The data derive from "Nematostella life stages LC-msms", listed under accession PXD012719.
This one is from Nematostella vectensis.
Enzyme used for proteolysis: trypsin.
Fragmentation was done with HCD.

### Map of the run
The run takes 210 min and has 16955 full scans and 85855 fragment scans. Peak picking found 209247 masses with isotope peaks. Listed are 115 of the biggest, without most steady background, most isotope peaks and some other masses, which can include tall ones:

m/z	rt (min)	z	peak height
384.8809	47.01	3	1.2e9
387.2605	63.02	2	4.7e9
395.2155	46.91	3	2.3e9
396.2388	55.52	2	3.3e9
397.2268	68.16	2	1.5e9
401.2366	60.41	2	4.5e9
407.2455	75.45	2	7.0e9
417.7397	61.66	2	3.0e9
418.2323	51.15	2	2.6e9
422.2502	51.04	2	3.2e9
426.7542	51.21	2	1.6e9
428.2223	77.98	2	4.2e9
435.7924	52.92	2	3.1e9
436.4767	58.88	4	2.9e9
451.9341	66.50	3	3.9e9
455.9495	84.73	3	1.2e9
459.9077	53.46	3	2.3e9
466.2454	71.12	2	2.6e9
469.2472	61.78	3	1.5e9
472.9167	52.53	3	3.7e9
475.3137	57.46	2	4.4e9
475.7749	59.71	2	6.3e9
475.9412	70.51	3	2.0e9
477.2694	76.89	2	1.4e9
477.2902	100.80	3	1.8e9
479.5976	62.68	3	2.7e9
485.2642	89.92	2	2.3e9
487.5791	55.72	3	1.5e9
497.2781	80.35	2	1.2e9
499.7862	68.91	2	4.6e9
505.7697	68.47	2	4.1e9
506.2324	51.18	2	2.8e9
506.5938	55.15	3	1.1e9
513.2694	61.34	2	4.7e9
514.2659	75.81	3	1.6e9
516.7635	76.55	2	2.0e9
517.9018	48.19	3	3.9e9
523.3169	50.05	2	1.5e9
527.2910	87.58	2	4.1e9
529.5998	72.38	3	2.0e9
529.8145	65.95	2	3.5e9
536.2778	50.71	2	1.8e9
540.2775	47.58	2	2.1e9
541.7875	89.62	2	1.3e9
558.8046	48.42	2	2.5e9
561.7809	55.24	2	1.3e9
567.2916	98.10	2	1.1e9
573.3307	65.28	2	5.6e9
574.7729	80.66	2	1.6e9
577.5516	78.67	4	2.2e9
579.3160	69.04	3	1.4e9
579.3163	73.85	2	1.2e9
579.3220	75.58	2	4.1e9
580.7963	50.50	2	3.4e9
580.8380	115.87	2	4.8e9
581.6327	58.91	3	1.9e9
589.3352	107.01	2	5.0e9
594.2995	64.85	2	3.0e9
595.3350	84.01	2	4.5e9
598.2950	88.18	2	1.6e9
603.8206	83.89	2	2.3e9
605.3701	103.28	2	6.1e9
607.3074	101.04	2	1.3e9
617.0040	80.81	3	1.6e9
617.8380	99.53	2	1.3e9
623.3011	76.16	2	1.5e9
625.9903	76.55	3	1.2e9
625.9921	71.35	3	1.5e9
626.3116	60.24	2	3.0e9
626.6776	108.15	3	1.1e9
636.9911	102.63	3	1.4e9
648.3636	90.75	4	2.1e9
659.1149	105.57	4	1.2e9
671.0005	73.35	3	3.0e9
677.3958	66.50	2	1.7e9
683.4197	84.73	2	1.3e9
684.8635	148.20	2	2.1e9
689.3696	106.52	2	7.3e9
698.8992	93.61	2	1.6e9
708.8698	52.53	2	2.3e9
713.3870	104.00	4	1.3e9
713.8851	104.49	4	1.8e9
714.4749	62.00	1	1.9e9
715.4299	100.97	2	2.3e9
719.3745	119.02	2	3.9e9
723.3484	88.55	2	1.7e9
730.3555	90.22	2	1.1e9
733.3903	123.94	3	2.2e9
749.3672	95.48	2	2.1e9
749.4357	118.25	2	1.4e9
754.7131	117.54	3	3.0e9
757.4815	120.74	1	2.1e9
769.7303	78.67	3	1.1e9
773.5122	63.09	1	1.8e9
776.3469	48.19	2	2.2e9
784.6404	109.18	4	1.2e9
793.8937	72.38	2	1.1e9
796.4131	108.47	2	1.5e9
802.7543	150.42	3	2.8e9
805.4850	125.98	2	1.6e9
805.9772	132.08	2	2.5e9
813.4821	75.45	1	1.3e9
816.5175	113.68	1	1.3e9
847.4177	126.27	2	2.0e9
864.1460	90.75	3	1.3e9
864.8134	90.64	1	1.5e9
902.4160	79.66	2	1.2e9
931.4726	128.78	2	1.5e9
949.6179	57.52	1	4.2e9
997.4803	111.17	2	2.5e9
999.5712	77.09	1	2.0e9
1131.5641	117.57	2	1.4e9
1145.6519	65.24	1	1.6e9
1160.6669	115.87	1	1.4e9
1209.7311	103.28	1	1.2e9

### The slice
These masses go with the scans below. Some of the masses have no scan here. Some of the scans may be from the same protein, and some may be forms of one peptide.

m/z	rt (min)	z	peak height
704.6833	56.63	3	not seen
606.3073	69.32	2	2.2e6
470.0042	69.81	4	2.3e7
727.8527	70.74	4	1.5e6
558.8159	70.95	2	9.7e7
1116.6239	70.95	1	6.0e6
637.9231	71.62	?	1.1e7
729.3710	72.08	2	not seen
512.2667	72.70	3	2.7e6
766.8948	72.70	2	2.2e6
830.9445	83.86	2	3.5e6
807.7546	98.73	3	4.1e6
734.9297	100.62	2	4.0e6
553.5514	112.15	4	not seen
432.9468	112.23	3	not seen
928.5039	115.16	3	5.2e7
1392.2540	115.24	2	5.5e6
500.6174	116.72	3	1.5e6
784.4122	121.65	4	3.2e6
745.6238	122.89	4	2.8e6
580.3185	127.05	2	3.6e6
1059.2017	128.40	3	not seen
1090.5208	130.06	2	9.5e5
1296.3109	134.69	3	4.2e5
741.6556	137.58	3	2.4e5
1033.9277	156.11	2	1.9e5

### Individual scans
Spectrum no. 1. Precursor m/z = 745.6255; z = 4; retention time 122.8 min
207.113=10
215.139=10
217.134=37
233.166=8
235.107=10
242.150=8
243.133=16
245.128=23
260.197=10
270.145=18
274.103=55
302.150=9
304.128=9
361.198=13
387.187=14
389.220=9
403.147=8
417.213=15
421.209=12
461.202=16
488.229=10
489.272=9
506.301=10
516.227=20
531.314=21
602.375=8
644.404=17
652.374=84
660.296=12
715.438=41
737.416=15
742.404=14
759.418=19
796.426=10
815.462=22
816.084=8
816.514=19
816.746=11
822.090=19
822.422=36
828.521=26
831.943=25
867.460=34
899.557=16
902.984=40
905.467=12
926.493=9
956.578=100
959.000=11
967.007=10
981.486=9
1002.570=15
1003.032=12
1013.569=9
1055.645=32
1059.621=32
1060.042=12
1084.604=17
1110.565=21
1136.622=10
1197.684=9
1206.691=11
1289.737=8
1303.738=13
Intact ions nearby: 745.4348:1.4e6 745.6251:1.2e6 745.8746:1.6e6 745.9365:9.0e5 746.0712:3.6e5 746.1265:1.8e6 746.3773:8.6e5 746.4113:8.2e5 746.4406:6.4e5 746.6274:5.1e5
Peak annotations: 260.197 is y2, 274.103 is b3, 387.187 is b4, 461.202 is internal PFTD, 516.227 is b5, 660.296 is internal PFTDAQ, 737.416 is y6, 796.426 is y14(2+), 822.090 is y23(3+), 822.422 is y23(3+) 13C, 831.943 is y15(2+), 867.460 is y16(2+), 902.984 is y17(2+), 967.007 is y18(2+), 1013.569 is y8, 1060.042 is y20(2+), 1084.604 is y9, 1110.565 is y21(2+), 1197.684 is y10
Peptide: SGEIEPFTDAQAAAEGAHLALYSFDKLK
ID confidence: 0.99
Alternative assignments: none close
From: Cytosol aminopeptidase (NEMVEDRAFT_v1g247890, A7SX56)
Apparently also in the isolation window: LSSFVGAIAIGDLVK (2+, m/z 745.43): 531.314 is y5, 715.438 is y7, 828.521 is y8, 899.557 is y9, 956.578 is y10, 1055.645 is y11, 1289.737 is y13

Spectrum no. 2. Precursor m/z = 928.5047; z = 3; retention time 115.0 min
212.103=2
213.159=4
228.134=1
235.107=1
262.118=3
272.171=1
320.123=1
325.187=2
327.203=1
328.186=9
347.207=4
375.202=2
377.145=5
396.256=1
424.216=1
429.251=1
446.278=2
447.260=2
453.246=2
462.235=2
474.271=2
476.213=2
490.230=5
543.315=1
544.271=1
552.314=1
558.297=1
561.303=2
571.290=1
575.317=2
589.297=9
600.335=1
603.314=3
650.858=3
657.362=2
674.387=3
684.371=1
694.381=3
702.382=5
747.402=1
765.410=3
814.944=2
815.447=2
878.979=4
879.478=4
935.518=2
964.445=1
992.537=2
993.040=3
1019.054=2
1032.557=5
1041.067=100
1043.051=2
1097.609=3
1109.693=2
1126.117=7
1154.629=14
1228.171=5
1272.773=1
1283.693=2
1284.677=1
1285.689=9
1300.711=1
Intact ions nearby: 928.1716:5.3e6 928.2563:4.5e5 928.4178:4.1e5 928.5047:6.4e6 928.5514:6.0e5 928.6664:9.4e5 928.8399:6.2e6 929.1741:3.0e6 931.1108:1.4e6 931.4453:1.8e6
Peak annotations: 212.103 is internal PN, 213.159 is b2, 228.134 is internal NL, 262.118 is internal NF, 272.171 is y2, 320.123 is internal DFG, 325.187 is internal IPN, 328.186 is b3, 375.202 is internal FGGI, 377.145 is internal DFGG, 453.246 is internal PNLQ, 552.314 is internal PNLQV, 561.303 is a6, 571.290 is b6-18, 589.297 is b6, 650.858 is y11(2+), 674.387 is a7, 684.371 is b7-18, 702.382 is b7, 765.410 is y13(2+), 814.944 is y14(2+), 815.447 is y14(2+) 13C, 878.979 is y15(2+), 879.478 is y15(2+) 13C, 935.518 is y16(2+), 992.537 is y17(2+), 993.040 is y17(2+) 13C, 1032.557 is y18-17(2+), 1041.067 is y18(2+), 1097.609 is y19(2+), 1126.117 is y20(2+), 1154.629 is b11, 1228.171 is y22(2+), 1283.693 is y11-17, 1285.689 is y23(2+), 1300.711 is y11
Peptide: VLDFGGIPNLQVTQPITATQNFRPR isolated at M+1
ID confidence: 0.99
Alternative assignments: none close
From: Small ribosomal subunit protein eS17 (NEMVEDRAFT_v1g192160, A7SPQ4)

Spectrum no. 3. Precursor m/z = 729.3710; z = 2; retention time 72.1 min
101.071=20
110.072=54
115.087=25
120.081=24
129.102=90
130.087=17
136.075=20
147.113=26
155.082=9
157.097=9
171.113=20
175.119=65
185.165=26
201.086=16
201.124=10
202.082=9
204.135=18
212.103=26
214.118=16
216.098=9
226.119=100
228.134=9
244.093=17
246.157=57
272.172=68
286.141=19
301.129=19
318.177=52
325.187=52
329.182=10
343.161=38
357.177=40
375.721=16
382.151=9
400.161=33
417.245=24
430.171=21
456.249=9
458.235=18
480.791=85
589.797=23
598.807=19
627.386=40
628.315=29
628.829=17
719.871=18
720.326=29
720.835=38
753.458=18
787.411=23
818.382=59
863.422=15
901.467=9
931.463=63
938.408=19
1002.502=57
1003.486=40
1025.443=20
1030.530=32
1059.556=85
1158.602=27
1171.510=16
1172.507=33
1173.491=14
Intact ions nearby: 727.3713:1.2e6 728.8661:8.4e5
Peak annotations: 101.071 is Imm-Q, 175.119 is y1, 202.082 is b2, 246.157 is y2, 325.187 is internal PQV, 357.177 is y6-18(2+), 458.235 is y4, 818.382 is y7, 931.463 is y8, 1030.530 is y9, 1158.602 is y10
Peptide: SNPQVISLC[Carbamidomethyl]PDAR isolated at M+1
ID confidence: 0.90
Alternative assignments: none close
From: Dynein heavy chain 1, axonemal (NEMVEDRAFT_v1g60046, A7S0X9)

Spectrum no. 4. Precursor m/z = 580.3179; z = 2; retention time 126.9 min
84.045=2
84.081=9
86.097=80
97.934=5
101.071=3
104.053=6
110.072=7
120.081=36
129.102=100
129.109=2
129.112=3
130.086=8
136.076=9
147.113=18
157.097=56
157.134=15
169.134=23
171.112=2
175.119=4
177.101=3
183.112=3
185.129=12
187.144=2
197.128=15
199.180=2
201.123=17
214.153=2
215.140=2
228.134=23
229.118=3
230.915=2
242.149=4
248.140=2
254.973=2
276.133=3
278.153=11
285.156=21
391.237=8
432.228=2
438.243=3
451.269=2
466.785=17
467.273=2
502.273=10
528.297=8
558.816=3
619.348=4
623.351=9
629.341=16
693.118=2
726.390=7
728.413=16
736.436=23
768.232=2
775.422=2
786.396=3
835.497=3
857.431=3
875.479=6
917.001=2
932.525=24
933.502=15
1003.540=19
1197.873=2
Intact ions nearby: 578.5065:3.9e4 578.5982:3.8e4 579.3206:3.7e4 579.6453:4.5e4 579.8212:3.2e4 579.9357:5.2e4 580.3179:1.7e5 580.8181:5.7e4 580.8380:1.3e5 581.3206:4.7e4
Peak annotations: 84.081 is Imm-K-17, 86.097 is Imm-L/I, 104.053 is Imm-M, 110.072 is Imm-H, 120.081 is Imm-F, 129.102 is a1, 130.086 is y1-17, 147.113 is y1, 157.097 is b1, 183.112 is internal VT-18, 201.123 is internal VT, 228.134 is b2, 276.133 is internal AGF, 278.153 is y2, 285.156 is b3, 391.237 is y3, 432.228 is b4, 438.243 is y7(2+), 451.269 is internal VTHL, 502.273 is y9(2+), 528.297 is y4, 629.341 is y5, 728.413 is y6, 875.479 is y7, 1003.540 is y9
Peptide: [Carbamyl]-IAGFVTHLMK
ID confidence: 0.90
Alternative assignments: none close
From: Small ribosomal subunit protein eS17 (NEMVEDRAFT_v1g192160, A7SPQ4)

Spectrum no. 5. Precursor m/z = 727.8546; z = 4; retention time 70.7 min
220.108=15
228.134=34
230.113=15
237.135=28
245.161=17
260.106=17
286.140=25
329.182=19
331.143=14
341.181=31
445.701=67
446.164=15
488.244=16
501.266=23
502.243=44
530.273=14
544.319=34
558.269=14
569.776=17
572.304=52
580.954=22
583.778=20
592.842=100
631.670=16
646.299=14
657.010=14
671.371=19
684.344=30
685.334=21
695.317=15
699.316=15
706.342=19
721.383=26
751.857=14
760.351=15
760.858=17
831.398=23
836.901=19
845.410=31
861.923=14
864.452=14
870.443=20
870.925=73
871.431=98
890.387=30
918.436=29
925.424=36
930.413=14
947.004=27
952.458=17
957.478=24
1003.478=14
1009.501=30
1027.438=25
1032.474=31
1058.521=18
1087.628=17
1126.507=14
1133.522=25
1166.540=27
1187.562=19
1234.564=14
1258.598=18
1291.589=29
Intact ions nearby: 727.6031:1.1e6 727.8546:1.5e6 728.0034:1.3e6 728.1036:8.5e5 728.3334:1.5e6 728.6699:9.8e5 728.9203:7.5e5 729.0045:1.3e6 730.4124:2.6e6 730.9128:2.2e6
Peak annotations: 237.135 is b2, 329.182 is internal SLQ, 445.701 is b7(2+), 502.243 is b8(2+), 580.954 is y17(3+), 583.778 is b9(2+), 684.344 is y6, 695.317 is b12-18(2+), 751.857 is b13-18(2+), 760.858 is b13(2+), 861.923 is y17-18(2+), 870.443 is y8, 870.925 is y17(2+), 871.431 is y17(2+) 13C, 890.387 is b7, 952.458 is y18(2+), 957.478 is y9, 1003.478 is b8, 1058.521 is y10, 1166.540 is b9, 1187.562 is y11, 1258.598 is y12
Peptide: VHDLC[Carbamidomethyl]HQLYPGSLQAETSSVSSHTPR isolated at M+2
ID confidence: 0.90
Alternative assignments: none close
From: Vacuolar protein sorting-associated protein 18 homolog (NEMVEDRAFT_v1g85536, A7RKZ9)

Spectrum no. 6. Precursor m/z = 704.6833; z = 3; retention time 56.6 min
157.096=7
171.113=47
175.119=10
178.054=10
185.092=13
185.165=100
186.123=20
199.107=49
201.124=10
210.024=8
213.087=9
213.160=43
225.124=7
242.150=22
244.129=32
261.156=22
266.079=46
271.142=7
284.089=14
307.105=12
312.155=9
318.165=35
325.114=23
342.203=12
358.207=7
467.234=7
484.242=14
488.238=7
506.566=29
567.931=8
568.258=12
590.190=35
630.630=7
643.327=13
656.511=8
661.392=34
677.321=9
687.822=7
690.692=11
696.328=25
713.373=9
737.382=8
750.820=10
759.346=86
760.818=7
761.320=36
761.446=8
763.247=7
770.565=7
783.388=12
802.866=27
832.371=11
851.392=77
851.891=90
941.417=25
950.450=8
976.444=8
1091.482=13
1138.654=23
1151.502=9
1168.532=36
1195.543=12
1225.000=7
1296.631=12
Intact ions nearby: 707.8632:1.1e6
Peak annotations: 185.165 is a2, 213.160 is b2, 244.129 is y2-17, 261.156 is y2, 759.346 is y13(2+), 761.320 is y6, 802.866 is y14(2+), 851.392 is y15(2+), 851.891 is y15(2+) 13C, 950.450 is y17(2+), 976.444 is y8, 1091.482 is y9
Peptide: IVPTPSPTDIDSKPC[Carbamidomethyl]ENNK
ID confidence: 0.90
Alternative assignments: none close
From: Uncharacterized protein (NEMVEDRAFT_v1g245105, A7SGE5)

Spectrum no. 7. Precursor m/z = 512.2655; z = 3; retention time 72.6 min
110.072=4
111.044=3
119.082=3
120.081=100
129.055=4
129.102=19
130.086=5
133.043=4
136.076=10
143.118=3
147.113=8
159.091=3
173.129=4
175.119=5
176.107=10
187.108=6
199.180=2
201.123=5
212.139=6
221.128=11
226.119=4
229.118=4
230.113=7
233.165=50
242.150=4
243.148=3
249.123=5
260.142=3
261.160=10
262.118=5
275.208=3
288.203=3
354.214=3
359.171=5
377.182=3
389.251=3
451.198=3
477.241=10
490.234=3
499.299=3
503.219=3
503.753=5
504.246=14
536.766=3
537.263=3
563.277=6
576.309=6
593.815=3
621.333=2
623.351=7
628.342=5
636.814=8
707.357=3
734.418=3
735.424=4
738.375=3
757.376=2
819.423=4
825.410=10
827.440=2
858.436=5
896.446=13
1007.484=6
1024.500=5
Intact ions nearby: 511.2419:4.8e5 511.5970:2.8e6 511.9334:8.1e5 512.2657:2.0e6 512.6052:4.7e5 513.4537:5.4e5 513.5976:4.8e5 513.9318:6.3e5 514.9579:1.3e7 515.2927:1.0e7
Peak annotations: 120.081 is Imm-F, 129.102 is y1-18, 130.086 is y1-17, 147.113 is y1, 221.128 is internal FT-28, 230.113 is internal TQ, 233.165 is a2, 243.148 is b2-18, 249.123 is internal FT, 261.160 is b2, 262.118 is internal FN, 275.208 is y2, 359.171 is internal FTQ-18, 377.182 is internal FTQ, 389.251 is y3, 503.753 is y9-18(2+), 504.246 is y9-17(2+), 563.277 is y10(2+), 623.351 is y5, 636.814 is y11(2+), 738.375 is y6, 825.410 is y7, 896.446 is y8, 1007.484 is y9-17, 1024.500 is y9
Peptide: FIFTQASDSFNKK isolated at M+2
ID confidence: 0.99
Alternative assignments: none close
From: Cytosol aminopeptidase (NEMVEDRAFT_v1g247890, A7SX56)

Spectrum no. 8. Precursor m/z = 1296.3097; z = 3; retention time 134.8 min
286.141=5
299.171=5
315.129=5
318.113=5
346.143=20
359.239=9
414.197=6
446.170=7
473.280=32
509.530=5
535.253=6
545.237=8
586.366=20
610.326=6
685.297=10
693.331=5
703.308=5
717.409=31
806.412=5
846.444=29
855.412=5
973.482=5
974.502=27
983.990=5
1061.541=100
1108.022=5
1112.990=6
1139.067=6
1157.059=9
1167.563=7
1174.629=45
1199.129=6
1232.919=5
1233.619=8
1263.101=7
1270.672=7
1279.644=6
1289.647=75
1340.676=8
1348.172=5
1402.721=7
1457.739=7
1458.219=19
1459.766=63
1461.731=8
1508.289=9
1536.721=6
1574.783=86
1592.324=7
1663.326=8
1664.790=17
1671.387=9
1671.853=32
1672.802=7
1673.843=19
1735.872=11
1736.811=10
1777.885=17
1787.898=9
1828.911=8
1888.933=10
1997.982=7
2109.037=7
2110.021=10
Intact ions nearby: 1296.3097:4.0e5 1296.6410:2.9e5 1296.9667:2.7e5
Peak annotations: 286.141 is internal VGE, 299.171 is internal QLG, 315.129 is internal DAGA, 318.113 is internal MDA, 346.143 is b3, 359.239 is y3, 473.280 is y4, 545.237 is b6, 586.366 is y5, 685.297 is b8-18, 703.308 is b8, 717.409 is y6, 846.444 is y7, 855.412 is b10-18, 974.502 is y8, 1061.541 is y9, 1174.629 is y10, 1289.647 is y11, 1402.721 is y12, 1457.739 is y26(2+), 1459.766 is y13, 1536.721 is b16, 1574.783 is y14, 1592.324 is y29(2+), 1664.790 is b17, 1673.843 is y15, 1777.885 is b18, 1787.898 is y16, 1888.933 is y17, 1997.982 is b20, 2109.037 is y19
Peptide: VMDAGAGTGIVGEHLQQLGYTNVDGLDISQEMLNIAR isolated at M+1
ID confidence: 0.90
Alternative assignments: VMDAGAGTGIVGEHLQQLGYTN[Deamidated]VDGLDISQEMLNIAR, probability 0.05
Either deamidation, or the instrument picked a heavier isotope.
From: Methyltransferase domain-containing protein (NEMVEDRAFT_v1g240279, A7RRY0)

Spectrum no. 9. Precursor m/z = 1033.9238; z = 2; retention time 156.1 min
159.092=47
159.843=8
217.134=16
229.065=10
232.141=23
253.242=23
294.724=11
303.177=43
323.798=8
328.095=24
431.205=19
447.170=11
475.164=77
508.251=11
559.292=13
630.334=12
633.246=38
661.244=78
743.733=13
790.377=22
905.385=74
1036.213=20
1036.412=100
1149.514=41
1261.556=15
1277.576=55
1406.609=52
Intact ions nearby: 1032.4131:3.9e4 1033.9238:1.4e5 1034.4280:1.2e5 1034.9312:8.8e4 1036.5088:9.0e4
Peak annotations: 159.092 is Imm-W, 232.141 is y2, 303.177 is y3, 328.095 is b3, 431.205 is internal PFW, 447.170 is a4, 475.164 is b4, 559.292 is y5, 630.334 is y6, 633.246 is a5, 661.244 is b5, 905.385 is y8, 1036.412 is y9, 1149.514 is y10, 1277.576 is y11, 1406.609 is y12
Peptide: C[Pyro-carbamidomethyl]SPFWEQLMDC[Carbamidomethyl]AQQAGR
ID confidence: 0.70
Alternative assignments: none close
From: NADH dehydrogenase [ubiquinone] iron-sulfur protein 5 (NEMVEDRAFT_v1g232602, A7S2C3), if the peptide is right

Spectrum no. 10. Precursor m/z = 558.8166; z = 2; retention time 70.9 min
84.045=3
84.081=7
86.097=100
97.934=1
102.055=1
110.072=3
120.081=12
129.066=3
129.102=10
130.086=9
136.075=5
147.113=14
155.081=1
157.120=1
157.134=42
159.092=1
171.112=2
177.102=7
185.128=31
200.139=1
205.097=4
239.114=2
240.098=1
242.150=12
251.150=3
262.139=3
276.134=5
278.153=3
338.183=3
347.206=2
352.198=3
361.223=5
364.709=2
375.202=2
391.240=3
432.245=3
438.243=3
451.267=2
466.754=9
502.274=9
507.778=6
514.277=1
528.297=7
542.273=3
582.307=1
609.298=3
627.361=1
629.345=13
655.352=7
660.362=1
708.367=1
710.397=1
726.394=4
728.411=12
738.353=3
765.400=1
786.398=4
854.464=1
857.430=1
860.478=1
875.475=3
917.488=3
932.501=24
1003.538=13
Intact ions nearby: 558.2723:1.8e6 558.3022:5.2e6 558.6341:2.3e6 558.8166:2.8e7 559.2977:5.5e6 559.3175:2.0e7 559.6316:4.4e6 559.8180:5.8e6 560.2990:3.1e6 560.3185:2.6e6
Against scan 4, this peptide measures about 43.00 Da lighter. Shared peaks include that scan's y3, y4, y5, y6, y7, y7(2+), y9 and y9(2+). Moved by the same mass: scan 4's b2 to 185.128, b3 to 242.150.
Peak annotations: 84.081 is Imm-K-17, 86.097 is Imm-L/I, 110.072 is Imm-H, 120.081 is Imm-F, 129.066 is internal AG, 129.102 is y1-18, 130.086 is y1-17, 147.113 is y1, 157.134 is a2, 177.102 is internal GF-28, 185.128 is b2, 205.097 is internal GF, 239.114 is internal TH, 242.150 is b3, 251.150 is internal HL, 276.134 is internal AGF, 278.153 is y2, 338.183 is internal VTH, 352.198 is internal THL, 364.709 is y6(2+), 375.202 is internal AGFV, 391.240 is y3, 438.243 is y7(2+), 451.267 is internal VTHL, 466.754 is y8(2+), 502.274 is y9(2+), 528.297 is y4, 629.345 is y5, 710.397 is y6-18, 726.394 is b7, 728.411 is y6, 875.475 is y7, 932.501 is y8, 1003.538 is y9
Peptide: IAGFVTHLMK
ID confidence: 0.99
Alternative assignments: none close
From: Small ribosomal subunit protein eS17 (NEMVEDRAFT_v1g192160, A7SPQ4)

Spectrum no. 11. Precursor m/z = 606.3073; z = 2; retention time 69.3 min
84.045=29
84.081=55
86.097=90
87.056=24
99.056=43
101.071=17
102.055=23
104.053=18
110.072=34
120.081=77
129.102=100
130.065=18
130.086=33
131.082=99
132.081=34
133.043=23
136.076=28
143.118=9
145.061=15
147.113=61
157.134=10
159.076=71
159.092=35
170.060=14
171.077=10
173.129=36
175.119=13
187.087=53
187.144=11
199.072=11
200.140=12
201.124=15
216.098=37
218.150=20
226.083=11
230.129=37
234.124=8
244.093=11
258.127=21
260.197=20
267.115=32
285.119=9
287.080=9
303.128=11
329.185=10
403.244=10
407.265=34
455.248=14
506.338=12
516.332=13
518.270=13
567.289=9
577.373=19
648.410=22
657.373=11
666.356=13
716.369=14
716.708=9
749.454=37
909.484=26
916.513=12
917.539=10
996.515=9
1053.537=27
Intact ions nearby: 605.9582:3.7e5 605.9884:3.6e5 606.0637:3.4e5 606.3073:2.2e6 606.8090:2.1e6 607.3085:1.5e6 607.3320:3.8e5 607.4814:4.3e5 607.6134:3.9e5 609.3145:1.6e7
Peak annotations: 84.081 is Imm-K-17, 86.097 is Imm-L/I, 120.081 is Imm-F, 129.102 is y1-18, 130.086 is y1-17, 131.082 is a2, 133.043 is Imm-C(cam), 145.061 is internal GS, 147.113 is y1, 159.076 is b2, 216.098 is b3, 260.197 is y2, 285.119 is b4-18, 303.128 is b4, 407.265 is y3, 455.248 is y8(2+), 506.338 is y4, 518.270 is y10-18(2+), 577.373 is y5, 648.410 is y6, 749.454 is y7, 909.484 is y8, 996.515 is y9, 1053.537 is y10
Peptide: SAGSC[Carbamidomethyl]TAAVFLK
ID confidence: 0.99
Alternative assignments: none close
From: Cytosol aminopeptidase (NEMVEDRAFT_v1g247890, A7SX56)

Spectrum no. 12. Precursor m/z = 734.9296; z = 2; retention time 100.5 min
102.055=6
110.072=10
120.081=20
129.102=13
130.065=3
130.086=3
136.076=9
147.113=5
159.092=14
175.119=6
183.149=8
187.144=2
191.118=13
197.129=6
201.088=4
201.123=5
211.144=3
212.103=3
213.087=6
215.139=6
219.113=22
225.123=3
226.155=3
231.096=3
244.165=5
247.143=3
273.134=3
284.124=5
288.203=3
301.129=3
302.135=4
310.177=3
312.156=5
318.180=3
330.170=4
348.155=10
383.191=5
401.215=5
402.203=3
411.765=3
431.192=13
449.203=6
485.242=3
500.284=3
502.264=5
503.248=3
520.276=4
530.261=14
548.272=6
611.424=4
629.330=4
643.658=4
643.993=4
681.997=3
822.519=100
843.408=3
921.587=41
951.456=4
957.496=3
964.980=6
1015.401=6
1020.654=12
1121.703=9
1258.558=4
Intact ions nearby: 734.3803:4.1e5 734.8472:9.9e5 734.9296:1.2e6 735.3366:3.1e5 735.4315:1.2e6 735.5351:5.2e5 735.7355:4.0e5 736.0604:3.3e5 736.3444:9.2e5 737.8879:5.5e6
Peak annotations: 102.055 is Imm-E, 120.081 is Imm-F, 175.119 is y1, 183.149 is internal PI-28, 191.118 is a2, 197.129 is internal VP, 201.088 is internal AE, 201.123 is internal TV, 211.144 is internal PI, 212.103 is internal PN, 213.087 is internal ET-18, 219.113 is b2, 231.096 is internal ET, 284.124 is internal AET-18, 288.203 is y2, 302.135 is internal AET, 348.155 is b3, 411.765 is y7(2+), 431.192 is b4-18, 449.203 is b4, 520.276 is a5, 530.261 is b5-18, 548.272 is b5, 611.424 is y5, 629.330 is b6-18, 822.519 is y7, 921.587 is y8, 1020.654 is y9, 1121.703 is y10
Peptide: FAETVVPNPIIIR
ID confidence: 0.99
Alternative assignments: none close
From: RNA helicase (NEMVEDRAFT_v1g89179, A7RPJ2)

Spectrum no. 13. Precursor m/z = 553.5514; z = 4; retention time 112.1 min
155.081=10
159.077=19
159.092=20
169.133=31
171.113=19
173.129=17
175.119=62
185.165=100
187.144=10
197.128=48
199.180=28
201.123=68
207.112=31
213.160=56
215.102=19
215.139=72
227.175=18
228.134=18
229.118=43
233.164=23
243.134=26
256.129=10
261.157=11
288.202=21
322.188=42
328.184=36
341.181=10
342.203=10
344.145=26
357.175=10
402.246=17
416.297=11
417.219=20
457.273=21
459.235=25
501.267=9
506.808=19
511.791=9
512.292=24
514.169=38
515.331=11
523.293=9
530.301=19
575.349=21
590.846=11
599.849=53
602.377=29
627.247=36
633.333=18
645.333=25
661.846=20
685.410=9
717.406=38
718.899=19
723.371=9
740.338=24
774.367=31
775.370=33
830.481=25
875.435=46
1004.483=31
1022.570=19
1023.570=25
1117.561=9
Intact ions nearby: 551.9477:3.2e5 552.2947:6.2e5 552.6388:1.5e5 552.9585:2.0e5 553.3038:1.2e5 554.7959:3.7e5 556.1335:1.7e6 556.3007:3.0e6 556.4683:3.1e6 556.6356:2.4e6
Peak annotations: 159.092 is Imm-W, 416.297 is y3, 514.169 is b4, 590.846 is y10-18(2+), 599.849 is y10(2+), 602.377 is y4, 627.247 is b5, 717.406 is y5, 740.338 is b6, 830.481 is y6
Peptide: C[Carbamidomethyl]TDHIIIGTPGTLLDWIRK isolated at M+2
ID confidence: 0.90
Alternative assignments: none close
From: RNA helicase (NEMVEDRAFT_v1g89179, A7RPJ2)

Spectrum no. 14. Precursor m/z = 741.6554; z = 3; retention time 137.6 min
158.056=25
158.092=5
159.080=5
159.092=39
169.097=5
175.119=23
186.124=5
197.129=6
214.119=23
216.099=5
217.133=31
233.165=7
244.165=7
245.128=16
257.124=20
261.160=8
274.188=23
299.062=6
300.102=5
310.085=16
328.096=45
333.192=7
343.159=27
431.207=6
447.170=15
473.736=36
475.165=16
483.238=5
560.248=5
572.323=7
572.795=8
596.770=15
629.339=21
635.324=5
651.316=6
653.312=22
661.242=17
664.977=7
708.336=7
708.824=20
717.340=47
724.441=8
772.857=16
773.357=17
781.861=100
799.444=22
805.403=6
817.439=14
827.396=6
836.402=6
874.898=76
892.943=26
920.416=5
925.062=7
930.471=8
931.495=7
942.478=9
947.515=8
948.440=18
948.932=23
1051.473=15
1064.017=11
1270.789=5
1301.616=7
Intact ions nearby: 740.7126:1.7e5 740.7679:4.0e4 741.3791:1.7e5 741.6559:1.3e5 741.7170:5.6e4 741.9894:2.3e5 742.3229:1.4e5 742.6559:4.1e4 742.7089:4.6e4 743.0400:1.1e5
Peak annotations: 158.092 is y1-17, 159.092 is Imm-W, 175.119 is y1, 217.133 is internal PF-28, 245.128 is internal PF, 257.124 is internal QQ, 300.102 is a3, 310.085 is b3-18, 328.096 is b3, 431.207 is internal PFW, 447.170 is a4, 473.736 is y8(2+), 475.165 is b4, 560.248 is internal PFWE, 596.770 is y10(2+), 653.312 is y11(2+), 661.242 is b5, 664.977 is y16(3+), 708.336 is y12-18(2+), 708.824 is y12-17(2+), 717.340 is y12(2+), 772.857 is y13-18(2+), 773.357 is y13-17(2+), 781.861 is y13(2+), 874.898 is y14(2+), 948.440 is y15(2+)
Peptide: C[Pyro-carbamidomethyl]SPFWEQLMDC[Carbamidomethyl]AQQAGRR
ID confidence: 0.40
Alternative assignments: none close
From: NADH dehydrogenase [ubiquinone] iron-sulfur protein 5 (NEMVEDRAFT_v1g232602, A7S2C3), if the peptide is right

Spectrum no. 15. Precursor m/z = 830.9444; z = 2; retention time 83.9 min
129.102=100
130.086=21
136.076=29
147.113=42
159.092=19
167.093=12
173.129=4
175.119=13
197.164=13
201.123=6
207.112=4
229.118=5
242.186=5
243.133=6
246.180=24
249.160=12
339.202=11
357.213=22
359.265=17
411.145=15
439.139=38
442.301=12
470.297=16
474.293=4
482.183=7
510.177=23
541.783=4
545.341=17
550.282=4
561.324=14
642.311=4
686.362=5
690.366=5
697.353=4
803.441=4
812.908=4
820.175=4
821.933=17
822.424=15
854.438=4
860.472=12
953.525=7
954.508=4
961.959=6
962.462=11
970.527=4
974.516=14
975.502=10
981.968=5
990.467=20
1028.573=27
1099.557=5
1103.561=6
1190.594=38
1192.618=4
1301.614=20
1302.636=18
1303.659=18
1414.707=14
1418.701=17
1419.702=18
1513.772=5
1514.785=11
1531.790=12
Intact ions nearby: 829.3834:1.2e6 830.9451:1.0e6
Peak annotations: 129.102 is y1-18, 130.086 is y1-17, 147.113 is y1, 173.129 is internal IS-28, 201.123 is internal IS, 229.118 is internal LD, 242.186 is b2, 243.133 is internal LE, 246.180 is y2, 339.202 is b3-18, 357.213 is b3, 359.265 is y3, 442.301 is a4, 470.297 is b4, 474.293 is y4, 550.282 is b10(2+), 561.324 is y5, 642.311 is b12-18(2+), 686.362 is b6, 690.366 is y6, 803.441 is y7, 821.933 is parent-17(2+), 860.472 is y8, 970.527 is b9, 974.516 is y9, 1099.557 is b10, 1103.561 is y10, 1190.594 is y11, 1301.614 is b12, 1303.659 is y12, 1414.707 is b13, 1418.701 is y13, 1419.702 is y13 13C, 1513.772 is b14, 1514.785 is b14 13C, 1531.790 is y14
Peptide: KLDISENGLESDLVK isolated at M+1
ID confidence: 0.99
Alternative assignments: none close
From: Uncharacterized protein (NEMVEDRAFT_v1g81393, A7RHG4)

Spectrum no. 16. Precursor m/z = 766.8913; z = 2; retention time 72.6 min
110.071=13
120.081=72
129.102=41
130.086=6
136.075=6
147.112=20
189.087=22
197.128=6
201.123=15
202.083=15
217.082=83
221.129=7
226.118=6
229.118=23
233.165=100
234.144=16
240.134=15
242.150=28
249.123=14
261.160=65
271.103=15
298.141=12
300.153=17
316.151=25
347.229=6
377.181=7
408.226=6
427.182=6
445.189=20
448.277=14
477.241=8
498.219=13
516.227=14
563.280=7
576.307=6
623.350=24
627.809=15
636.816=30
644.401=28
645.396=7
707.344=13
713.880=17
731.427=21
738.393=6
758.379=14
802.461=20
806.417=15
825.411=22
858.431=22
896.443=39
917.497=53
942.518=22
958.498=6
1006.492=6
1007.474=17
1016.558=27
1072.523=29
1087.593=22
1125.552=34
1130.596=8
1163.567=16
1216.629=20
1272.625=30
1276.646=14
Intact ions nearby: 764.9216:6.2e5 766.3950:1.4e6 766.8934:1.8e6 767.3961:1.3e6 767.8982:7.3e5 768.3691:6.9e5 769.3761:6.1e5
Peak annotations: 120.081 is Imm-F, 129.102 is y1-18, 130.086 is y1-17, 147.112 is y1, 233.165 is a2, 261.160 is b2, 377.181 is internal FTQ, 408.226 is b3, 477.241 is internal SFNK, 563.280 is y10(2+), 623.350 is y5, 627.809 is y11-18(2+), 636.816 is y11(2+), 758.379 is parent-17(2+), 825.411 is y7, 896.443 is y8, 1006.492 is y9-18, 1007.474 is y9-17, 1125.552 is y10, 1272.625 is y11
Peptide: FIFTQASDSFNKK
ID confidence: 0.99
Alternative assignments: none close
From: Cytosol aminopeptidase (NEMVEDRAFT_v1g247890, A7SX56)

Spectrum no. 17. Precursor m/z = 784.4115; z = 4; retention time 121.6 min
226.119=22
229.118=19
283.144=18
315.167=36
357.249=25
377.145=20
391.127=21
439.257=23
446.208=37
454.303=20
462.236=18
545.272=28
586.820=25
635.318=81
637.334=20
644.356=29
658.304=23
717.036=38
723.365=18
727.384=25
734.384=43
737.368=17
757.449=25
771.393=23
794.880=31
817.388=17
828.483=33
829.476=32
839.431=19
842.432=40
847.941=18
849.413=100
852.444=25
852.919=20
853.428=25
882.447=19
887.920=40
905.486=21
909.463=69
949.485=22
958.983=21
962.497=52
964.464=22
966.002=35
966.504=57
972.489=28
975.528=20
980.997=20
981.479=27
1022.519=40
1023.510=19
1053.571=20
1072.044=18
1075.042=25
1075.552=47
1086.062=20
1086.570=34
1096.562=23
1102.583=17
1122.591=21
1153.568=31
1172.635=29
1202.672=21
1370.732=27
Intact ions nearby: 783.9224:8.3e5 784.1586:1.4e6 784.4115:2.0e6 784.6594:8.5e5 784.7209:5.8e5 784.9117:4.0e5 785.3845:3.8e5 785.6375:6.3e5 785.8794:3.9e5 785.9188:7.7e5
Peak annotations: 315.167 is internal VSQ, 377.145 is b4, 439.257 is internal PLID, 586.820 is y10(2+), 635.318 is y5, 734.384 is y6, 849.413 is y7, 962.497 is y8, 980.997 is b20(2+), 1086.062 is b22(2+), 1086.570 is b22(2+) 13C, 1172.635 is y10, 1370.732 is y12
Peptide: GFGDISAALASNHALHSLPTPLIDVSQC[Carbamidomethyl]IK isolated at M+2
ID confidence: 0.90
Alternative assignments: none close
From: Uncharacterized protein (NEMVEDRAFT_v1g81393, A7RHG4)

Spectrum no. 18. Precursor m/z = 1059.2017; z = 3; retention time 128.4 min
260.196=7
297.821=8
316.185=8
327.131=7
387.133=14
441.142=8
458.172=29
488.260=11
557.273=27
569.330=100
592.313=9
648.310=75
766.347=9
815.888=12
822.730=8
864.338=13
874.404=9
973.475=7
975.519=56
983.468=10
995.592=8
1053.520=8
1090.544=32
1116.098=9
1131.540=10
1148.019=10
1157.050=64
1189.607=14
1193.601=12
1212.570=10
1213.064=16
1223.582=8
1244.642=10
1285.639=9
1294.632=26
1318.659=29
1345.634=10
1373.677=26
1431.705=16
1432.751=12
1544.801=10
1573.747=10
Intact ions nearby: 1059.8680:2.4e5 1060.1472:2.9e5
Peak annotations: 260.196 is y2, 488.260 is y8(2+), 557.273 is b10-18(2+), 648.310 is b5, 815.888 is b14(2+), 874.404 is b7, 973.475 is b8, 975.519 is y8, 1090.544 is y9, 1131.540 is b10, 1189.607 is y10, 1244.642 is b11, 1318.659 is y11, 1373.677 is b12, 1544.801 is y13
Peptide: RDNYVPEVSALEQELIEVDPETKEMLK isolated at M+1
ID confidence: 0.90
Alternative assignments: none close
From: Small ribosomal subunit protein eS17 (NEMVEDRAFT_v1g192160, A7SPQ4)

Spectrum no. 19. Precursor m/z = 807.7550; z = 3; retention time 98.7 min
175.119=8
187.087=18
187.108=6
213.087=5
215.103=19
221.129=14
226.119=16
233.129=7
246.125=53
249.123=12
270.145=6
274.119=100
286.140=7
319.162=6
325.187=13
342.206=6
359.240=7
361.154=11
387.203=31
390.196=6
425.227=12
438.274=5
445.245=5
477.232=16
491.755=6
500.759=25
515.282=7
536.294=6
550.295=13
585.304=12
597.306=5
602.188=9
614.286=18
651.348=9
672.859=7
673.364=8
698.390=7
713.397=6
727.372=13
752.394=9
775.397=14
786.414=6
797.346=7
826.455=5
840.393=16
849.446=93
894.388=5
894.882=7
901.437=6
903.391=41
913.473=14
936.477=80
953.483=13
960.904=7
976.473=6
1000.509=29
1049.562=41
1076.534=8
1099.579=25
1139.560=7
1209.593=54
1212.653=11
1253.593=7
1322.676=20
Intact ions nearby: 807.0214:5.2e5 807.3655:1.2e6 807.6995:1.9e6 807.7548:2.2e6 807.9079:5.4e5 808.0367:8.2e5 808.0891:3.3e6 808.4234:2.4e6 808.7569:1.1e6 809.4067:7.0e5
Peak annotations: 175.119 is y1, 187.108 is a2, 215.103 is b2, 226.119 is internal PQ, 286.140 is b3, 325.187 is internal PQV, 359.240 is y3, 361.154 is internal C[Carbamidomethyl]LS, 387.203 is internal IC[Carbamidomethyl]L, 425.227 is y7(2+), 438.274 is internal PQVI, 477.232 is internal YELA, 491.755 is b9-18(2+), 500.759 is b9(2+), 515.282 is b5, 550.295 is b10(2+), 585.304 is internal PYPQV, 651.348 is y5, 698.390 is internal PYPQVI, 752.394 is y6, 775.397 is b7, 849.446 is y7, 936.477 is y8, 1000.509 is b9, 1049.562 is y9, 1099.579 is b10, 1209.593 is y10, 1212.653 is b11, 1322.676 is y11
Peptide: VDATKPYPQVIC[Carbamidomethyl]LSPTYELAR
ID confidence: 0.99
Alternative assignments: none close
From: RNA helicase (NEMVEDRAFT_v1g89179, A7RPJ2)
Apparently also in the isolation window: TFLNWINEGDHLR (2+, m/z 807.90): 249.123 is b2, 597.306 is y5, 840.393 is y7, 953.483 is y8, 1139.560 is y9

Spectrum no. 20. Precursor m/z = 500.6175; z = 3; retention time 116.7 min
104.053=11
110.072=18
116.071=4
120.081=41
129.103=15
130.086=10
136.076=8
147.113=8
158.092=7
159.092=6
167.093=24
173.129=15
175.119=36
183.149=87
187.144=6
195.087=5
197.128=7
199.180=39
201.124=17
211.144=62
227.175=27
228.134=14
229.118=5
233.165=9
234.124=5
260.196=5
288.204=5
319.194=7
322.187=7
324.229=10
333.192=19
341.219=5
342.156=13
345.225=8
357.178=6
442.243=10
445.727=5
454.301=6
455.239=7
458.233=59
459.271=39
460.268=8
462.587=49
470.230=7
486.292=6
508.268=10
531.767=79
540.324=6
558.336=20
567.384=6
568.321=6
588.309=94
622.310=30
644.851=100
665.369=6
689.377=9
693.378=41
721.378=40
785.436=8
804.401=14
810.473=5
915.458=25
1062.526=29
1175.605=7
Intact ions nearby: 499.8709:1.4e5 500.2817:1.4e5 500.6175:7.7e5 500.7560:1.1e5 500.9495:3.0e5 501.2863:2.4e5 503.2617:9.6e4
Peak annotations: 104.053 is Imm-M, 158.092 is y1-17, 175.119 is y1, 199.180 is a2, 227.175 is b2, 288.204 is y2, 341.219 is internal IVQ, 345.225 is y3, 357.178 is internal LQD, 442.243 is y4-17, 454.301 is b4, 459.271 is y4, 462.587 is y12(3+), 558.336 is y5, 567.384 is b5, 689.377 is y6, 693.378 is y12(2+), 804.401 is y7, 810.473 is b7
Peptide: LIVQLQDMVNGLR isolated at M+1
ID confidence: 0.99
Alternative assignments: none close
From: Uncharacterized protein (NEMVEDRAFT_v1g81393, A7RHG4)

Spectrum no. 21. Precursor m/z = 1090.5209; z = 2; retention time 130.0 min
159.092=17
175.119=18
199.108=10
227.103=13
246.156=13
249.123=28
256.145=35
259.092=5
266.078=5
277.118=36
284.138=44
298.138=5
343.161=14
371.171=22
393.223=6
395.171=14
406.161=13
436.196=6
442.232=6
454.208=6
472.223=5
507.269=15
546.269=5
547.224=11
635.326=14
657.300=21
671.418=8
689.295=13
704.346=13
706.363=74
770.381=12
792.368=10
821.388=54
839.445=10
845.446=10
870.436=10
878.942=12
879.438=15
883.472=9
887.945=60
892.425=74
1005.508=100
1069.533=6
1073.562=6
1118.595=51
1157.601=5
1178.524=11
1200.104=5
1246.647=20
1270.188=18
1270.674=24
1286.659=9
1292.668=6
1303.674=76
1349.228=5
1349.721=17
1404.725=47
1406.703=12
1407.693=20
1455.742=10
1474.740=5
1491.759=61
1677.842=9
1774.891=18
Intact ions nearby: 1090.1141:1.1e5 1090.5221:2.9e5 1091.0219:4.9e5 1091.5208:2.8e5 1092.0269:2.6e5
Peak annotations: 159.092 is Imm-W, 175.119 is y1, 199.108 is internal EP-28, 227.103 is internal EP, 246.156 is y2, 249.123 is a2, 256.145 is internal PW-28, 259.092 is internal EE, 277.118 is b2, 284.138 is internal PW, 371.171 is internal PWS, 393.223 is y3, 406.161 is b3, 472.223 is internal PWST, 507.269 is y4, 635.326 is y5, 657.300 is internal PWSTGQ, 689.295 is b5, 706.363 is y6, 821.388 is y7, 878.942 is y16-18(2+), 879.438 is y16-17(2+), 887.945 is y16(2+), 892.425 is y8, 1005.508 is y9, 1118.595 is y10, 1246.647 is y11, 1286.659 is y12-17, 1303.674 is y12, 1404.725 is y13, 1474.740 is y14-17, 1491.759 is y14, 1677.842 is y15, 1774.891 is y16
Peptide: FEEPWSTGQILADAQNFAR
ID confidence: 0.99
Alternative assignments: none close
From: Cytosol aminopeptidase (NEMVEDRAFT_v1g247890, A7SX56)

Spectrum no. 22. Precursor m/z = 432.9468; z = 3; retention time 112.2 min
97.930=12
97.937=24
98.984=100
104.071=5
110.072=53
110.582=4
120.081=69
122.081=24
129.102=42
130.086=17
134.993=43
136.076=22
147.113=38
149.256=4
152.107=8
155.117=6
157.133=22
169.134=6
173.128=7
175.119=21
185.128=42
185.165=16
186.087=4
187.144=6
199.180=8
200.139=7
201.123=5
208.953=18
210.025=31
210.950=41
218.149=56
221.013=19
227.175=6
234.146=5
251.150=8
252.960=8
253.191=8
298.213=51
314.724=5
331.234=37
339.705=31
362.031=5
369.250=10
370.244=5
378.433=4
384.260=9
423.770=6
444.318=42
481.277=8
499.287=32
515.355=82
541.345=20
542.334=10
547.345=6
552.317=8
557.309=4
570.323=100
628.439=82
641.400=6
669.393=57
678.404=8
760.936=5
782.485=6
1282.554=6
Peak annotations: 129.102 is y1-18, 130.086 is y1-17, 147.113 is y1, 157.133 is internal AL-28, 185.128 is internal AL, 199.180 is internal LL-28, 200.139 is b2, 201.123 is y2-17, 218.149 is y2, 227.175 is internal LL, 298.213 is internal IAL, 314.724 is y6(2+), 331.234 is y3, 369.250 is internal ALLA, 384.260 is b4, 444.318 is y4, 481.277 is b5-18, 499.287 is b5, 515.355 is y5, 552.317 is b6-18, 570.323 is b6, 628.439 is y6, 641.400 is a7, 669.393 is b7
Peptide: KALADAVIALLAK
ID confidence: 0.99
Alternative assignments: none close
From: Dynein heavy chain 1, axonemal (NEMVEDRAFT_v1g60046, A7S0X9)

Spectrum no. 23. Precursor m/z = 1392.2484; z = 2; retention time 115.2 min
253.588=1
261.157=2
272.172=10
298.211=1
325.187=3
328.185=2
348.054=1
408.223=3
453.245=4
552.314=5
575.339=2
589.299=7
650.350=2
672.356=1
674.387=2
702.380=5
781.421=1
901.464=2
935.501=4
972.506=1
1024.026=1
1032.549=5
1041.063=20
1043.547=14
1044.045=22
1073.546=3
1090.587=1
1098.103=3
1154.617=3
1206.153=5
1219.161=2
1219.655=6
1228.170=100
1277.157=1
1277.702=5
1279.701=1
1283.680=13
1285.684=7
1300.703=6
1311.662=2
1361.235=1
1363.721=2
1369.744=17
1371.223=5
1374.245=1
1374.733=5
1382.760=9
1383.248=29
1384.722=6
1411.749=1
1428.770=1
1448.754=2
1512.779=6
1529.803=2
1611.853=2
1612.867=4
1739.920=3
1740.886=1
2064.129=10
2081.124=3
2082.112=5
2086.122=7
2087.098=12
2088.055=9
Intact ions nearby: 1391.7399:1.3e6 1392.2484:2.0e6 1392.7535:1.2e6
Peak annotations: 272.172 is y2, 325.187 is internal IPN, 328.185 is b3, 453.245 is internal PNLQ, 552.314 is internal PNLQV, 575.339 is y4, 589.299 is b6, 672.356 is y5-17, 674.387 is a7, 702.380 is b7, 781.421 is b8-18, 901.464 is y7-17, 935.501 is y16(2+), 972.506 is y8-17, 1032.549 is y18-17(2+), 1041.063 is y18(2+), 1073.546 is y9-17, 1090.587 is y9, 1154.617 is b11, 1219.161 is y22-18(2+), 1219.655 is y22-17(2+), 1228.170 is y22(2+), 1277.157 is y23-17(2+), 1283.680 is y11-17, 1285.684 is y23(2+), 1300.703 is y11, 1382.760 is parent-18(2+), 1383.248 is parent-17(2+), 1411.749 is y12-17, 1428.770 is y12, 1512.779 is y13-17, 1529.803 is y13, 1611.853 is y14-17, 1612.867 is y14-17 13C, 1739.920 is y15-17, 2064.129 is y18-17, 2081.124 is y18, 2082.112 is y18 13C
Peptide: VLDFGGIPNLQVTQPITATQNFRPR isolated at M+1
ID confidence: 0.90
Alternative assignments: none close
From: Small ribosomal subunit protein eS17 (NEMVEDRAFT_v1g192160, A7SPQ4)

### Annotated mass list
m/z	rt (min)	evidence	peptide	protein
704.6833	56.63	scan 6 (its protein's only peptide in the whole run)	IVPTPSPTDIDSKPC[Carbamidomethyl]ENNK	Uncharacterized protein (A7SGE5) (rests on one peptide)
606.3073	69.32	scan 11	SAGSC[Carbamidomethyl]TAAVFLK	Cytosol aminopeptidase (A7SX56)
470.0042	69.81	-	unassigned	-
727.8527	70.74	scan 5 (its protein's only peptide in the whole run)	VHDLC[Carbamidomethyl]HQLYPGSLQAETSSVSSHTPR isolated at M+2	Vacuolar protein sorting-associated protein 18 homolog (A7RKZ9) (rests on one peptide)
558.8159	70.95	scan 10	IAGFVTHLMK	Small ribosomal subunit protein eS17 (A7SPQ4)
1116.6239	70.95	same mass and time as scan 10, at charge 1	IAGFVTHLMK	Small ribosomal subunit protein eS17 (A7SPQ4)
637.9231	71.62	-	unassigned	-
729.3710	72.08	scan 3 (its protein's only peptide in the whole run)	SNPQVISLC[Carbamidomethyl]PDAR isolated at M+1	Dynein heavy chain 1, axonemal (A7S0X9) (rests on one peptide)
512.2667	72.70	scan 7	FIFTQASDSFNKK isolated at M+2	Cytosol aminopeptidase (A7SX56)
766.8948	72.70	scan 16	FIFTQASDSFNKK	Cytosol aminopeptidase (A7SX56)
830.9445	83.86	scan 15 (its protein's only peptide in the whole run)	KLDISENGLESDLVK isolated at M+1	Uncharacterized protein (A7RHG4) (rests on one peptide)
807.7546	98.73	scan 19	VDATKPYPQVIC[Carbamidomethyl]LSPTYELAR	RNA helicase (A7RPJ2)
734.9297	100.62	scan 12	FAETVVPNPIIIR	RNA helicase (A7RPJ2)
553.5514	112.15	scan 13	C[Carbamidomethyl]TDHIIIGTPGTLLDWIRK isolated at M+2	RNA helicase (A7RPJ2)
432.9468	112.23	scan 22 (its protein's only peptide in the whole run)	KALADAVIALLAK	Dynein heavy chain 1, axonemal (A7S0X9) (rests on one peptide)
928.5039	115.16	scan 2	VLDFGGIPNLQVTQPITATQNFRPR isolated at M+1	Small ribosomal subunit protein eS17 (A7SPQ4)
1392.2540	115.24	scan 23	VLDFGGIPNLQVTQPITATQNFRPR isolated at M+1	Small ribosomal subunit protein eS17 (A7SPQ4)
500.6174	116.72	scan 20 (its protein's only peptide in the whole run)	LIVQLQDMVNGLR isolated at M+1	Uncharacterized protein (A7RHG4) (rests on one peptide)
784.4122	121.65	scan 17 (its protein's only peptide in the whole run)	GFGDISAALASNHALHSLPTPLIDVSQC[Carbamidomethyl]IK isolated at M+2	Uncharacterized protein (A7RHG4) (rests on one peptide)
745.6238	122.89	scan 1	SGEIEPFTDAQAAAEGAHLALYSFDKLK	Cytosol aminopeptidase (A7SX56)
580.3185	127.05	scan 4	[Carbamyl]-IAGFVTHLMK	Small ribosomal subunit protein eS17 (A7SPQ4)
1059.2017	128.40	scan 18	RDNYVPEVSALEQELIEVDPETKEMLK isolated at M+1	Small ribosomal subunit protein eS17 (A7SPQ4)
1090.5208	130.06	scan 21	FEEPWSTGQILADAQNFAR	Cytosol aminopeptidase (A7SX56)
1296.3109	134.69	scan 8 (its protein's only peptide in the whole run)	VMDAGAGTGIVGEHLQQLGYTNVDGLDISQEMLNIAR isolated at M+1	Methyltransferase domain-containing protein (A7RRY0) (rests on one peptide)
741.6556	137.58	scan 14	C[Pyro-carbamidomethyl]SPFWEQLMDC[Carbamidomethyl]AQQAGRR (only a guess)	NADH dehydrogenase [ubiquinone] iron-sulfur protein 5 (A7S2C3), if the peptide is right
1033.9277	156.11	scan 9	C[Pyro-carbamidomethyl]SPFWEQLMDC[Carbamidomethyl]AQQAGR (uncertain)	NADH dehydrogenase [ubiquinone] iron-sulfur protein 5 (A7S2C3), if the peptide is right

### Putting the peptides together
- Scans 1, 7, 11, 16 and 21: 4 peptides of Cytosol aminopeptidase (NEMVEDRAFT_v1g247890, A7SX56). These scans cover residues 57-69, 147-174, 197-215 and 470-481 of its 536 residues.
- Scans 2, 4, 10, 18 and 23: 3 peptides of Small ribosomal subunit protein eS17 (NEMVEDRAFT_v1g192160, A7SPQ4). These scans cover residues 50-59 and 81-132 of its 133 residues.
- Scans 3 and 22: 2 peptides of Dynein heavy chain 1, axonemal (NEMVEDRAFT_v1g60046, A7S0X9). These scans cover residues 739-751 and 1200-1212 of its 2033 residues.
- Scans 12, 13 and 19: 3 peptides of RNA helicase (NEMVEDRAFT_v1g89179, A7RPJ2). These scans cover residues 110-130, 163-181 and 238-250 of its 433 residues.
- Scans 15, 17 and 20: 3 peptides of Uncharacterized protein (NEMVEDRAFT_v1g81393, A7RHG4). These scans cover residues 73-87, 199-228 and 278-290 of its 320 residues.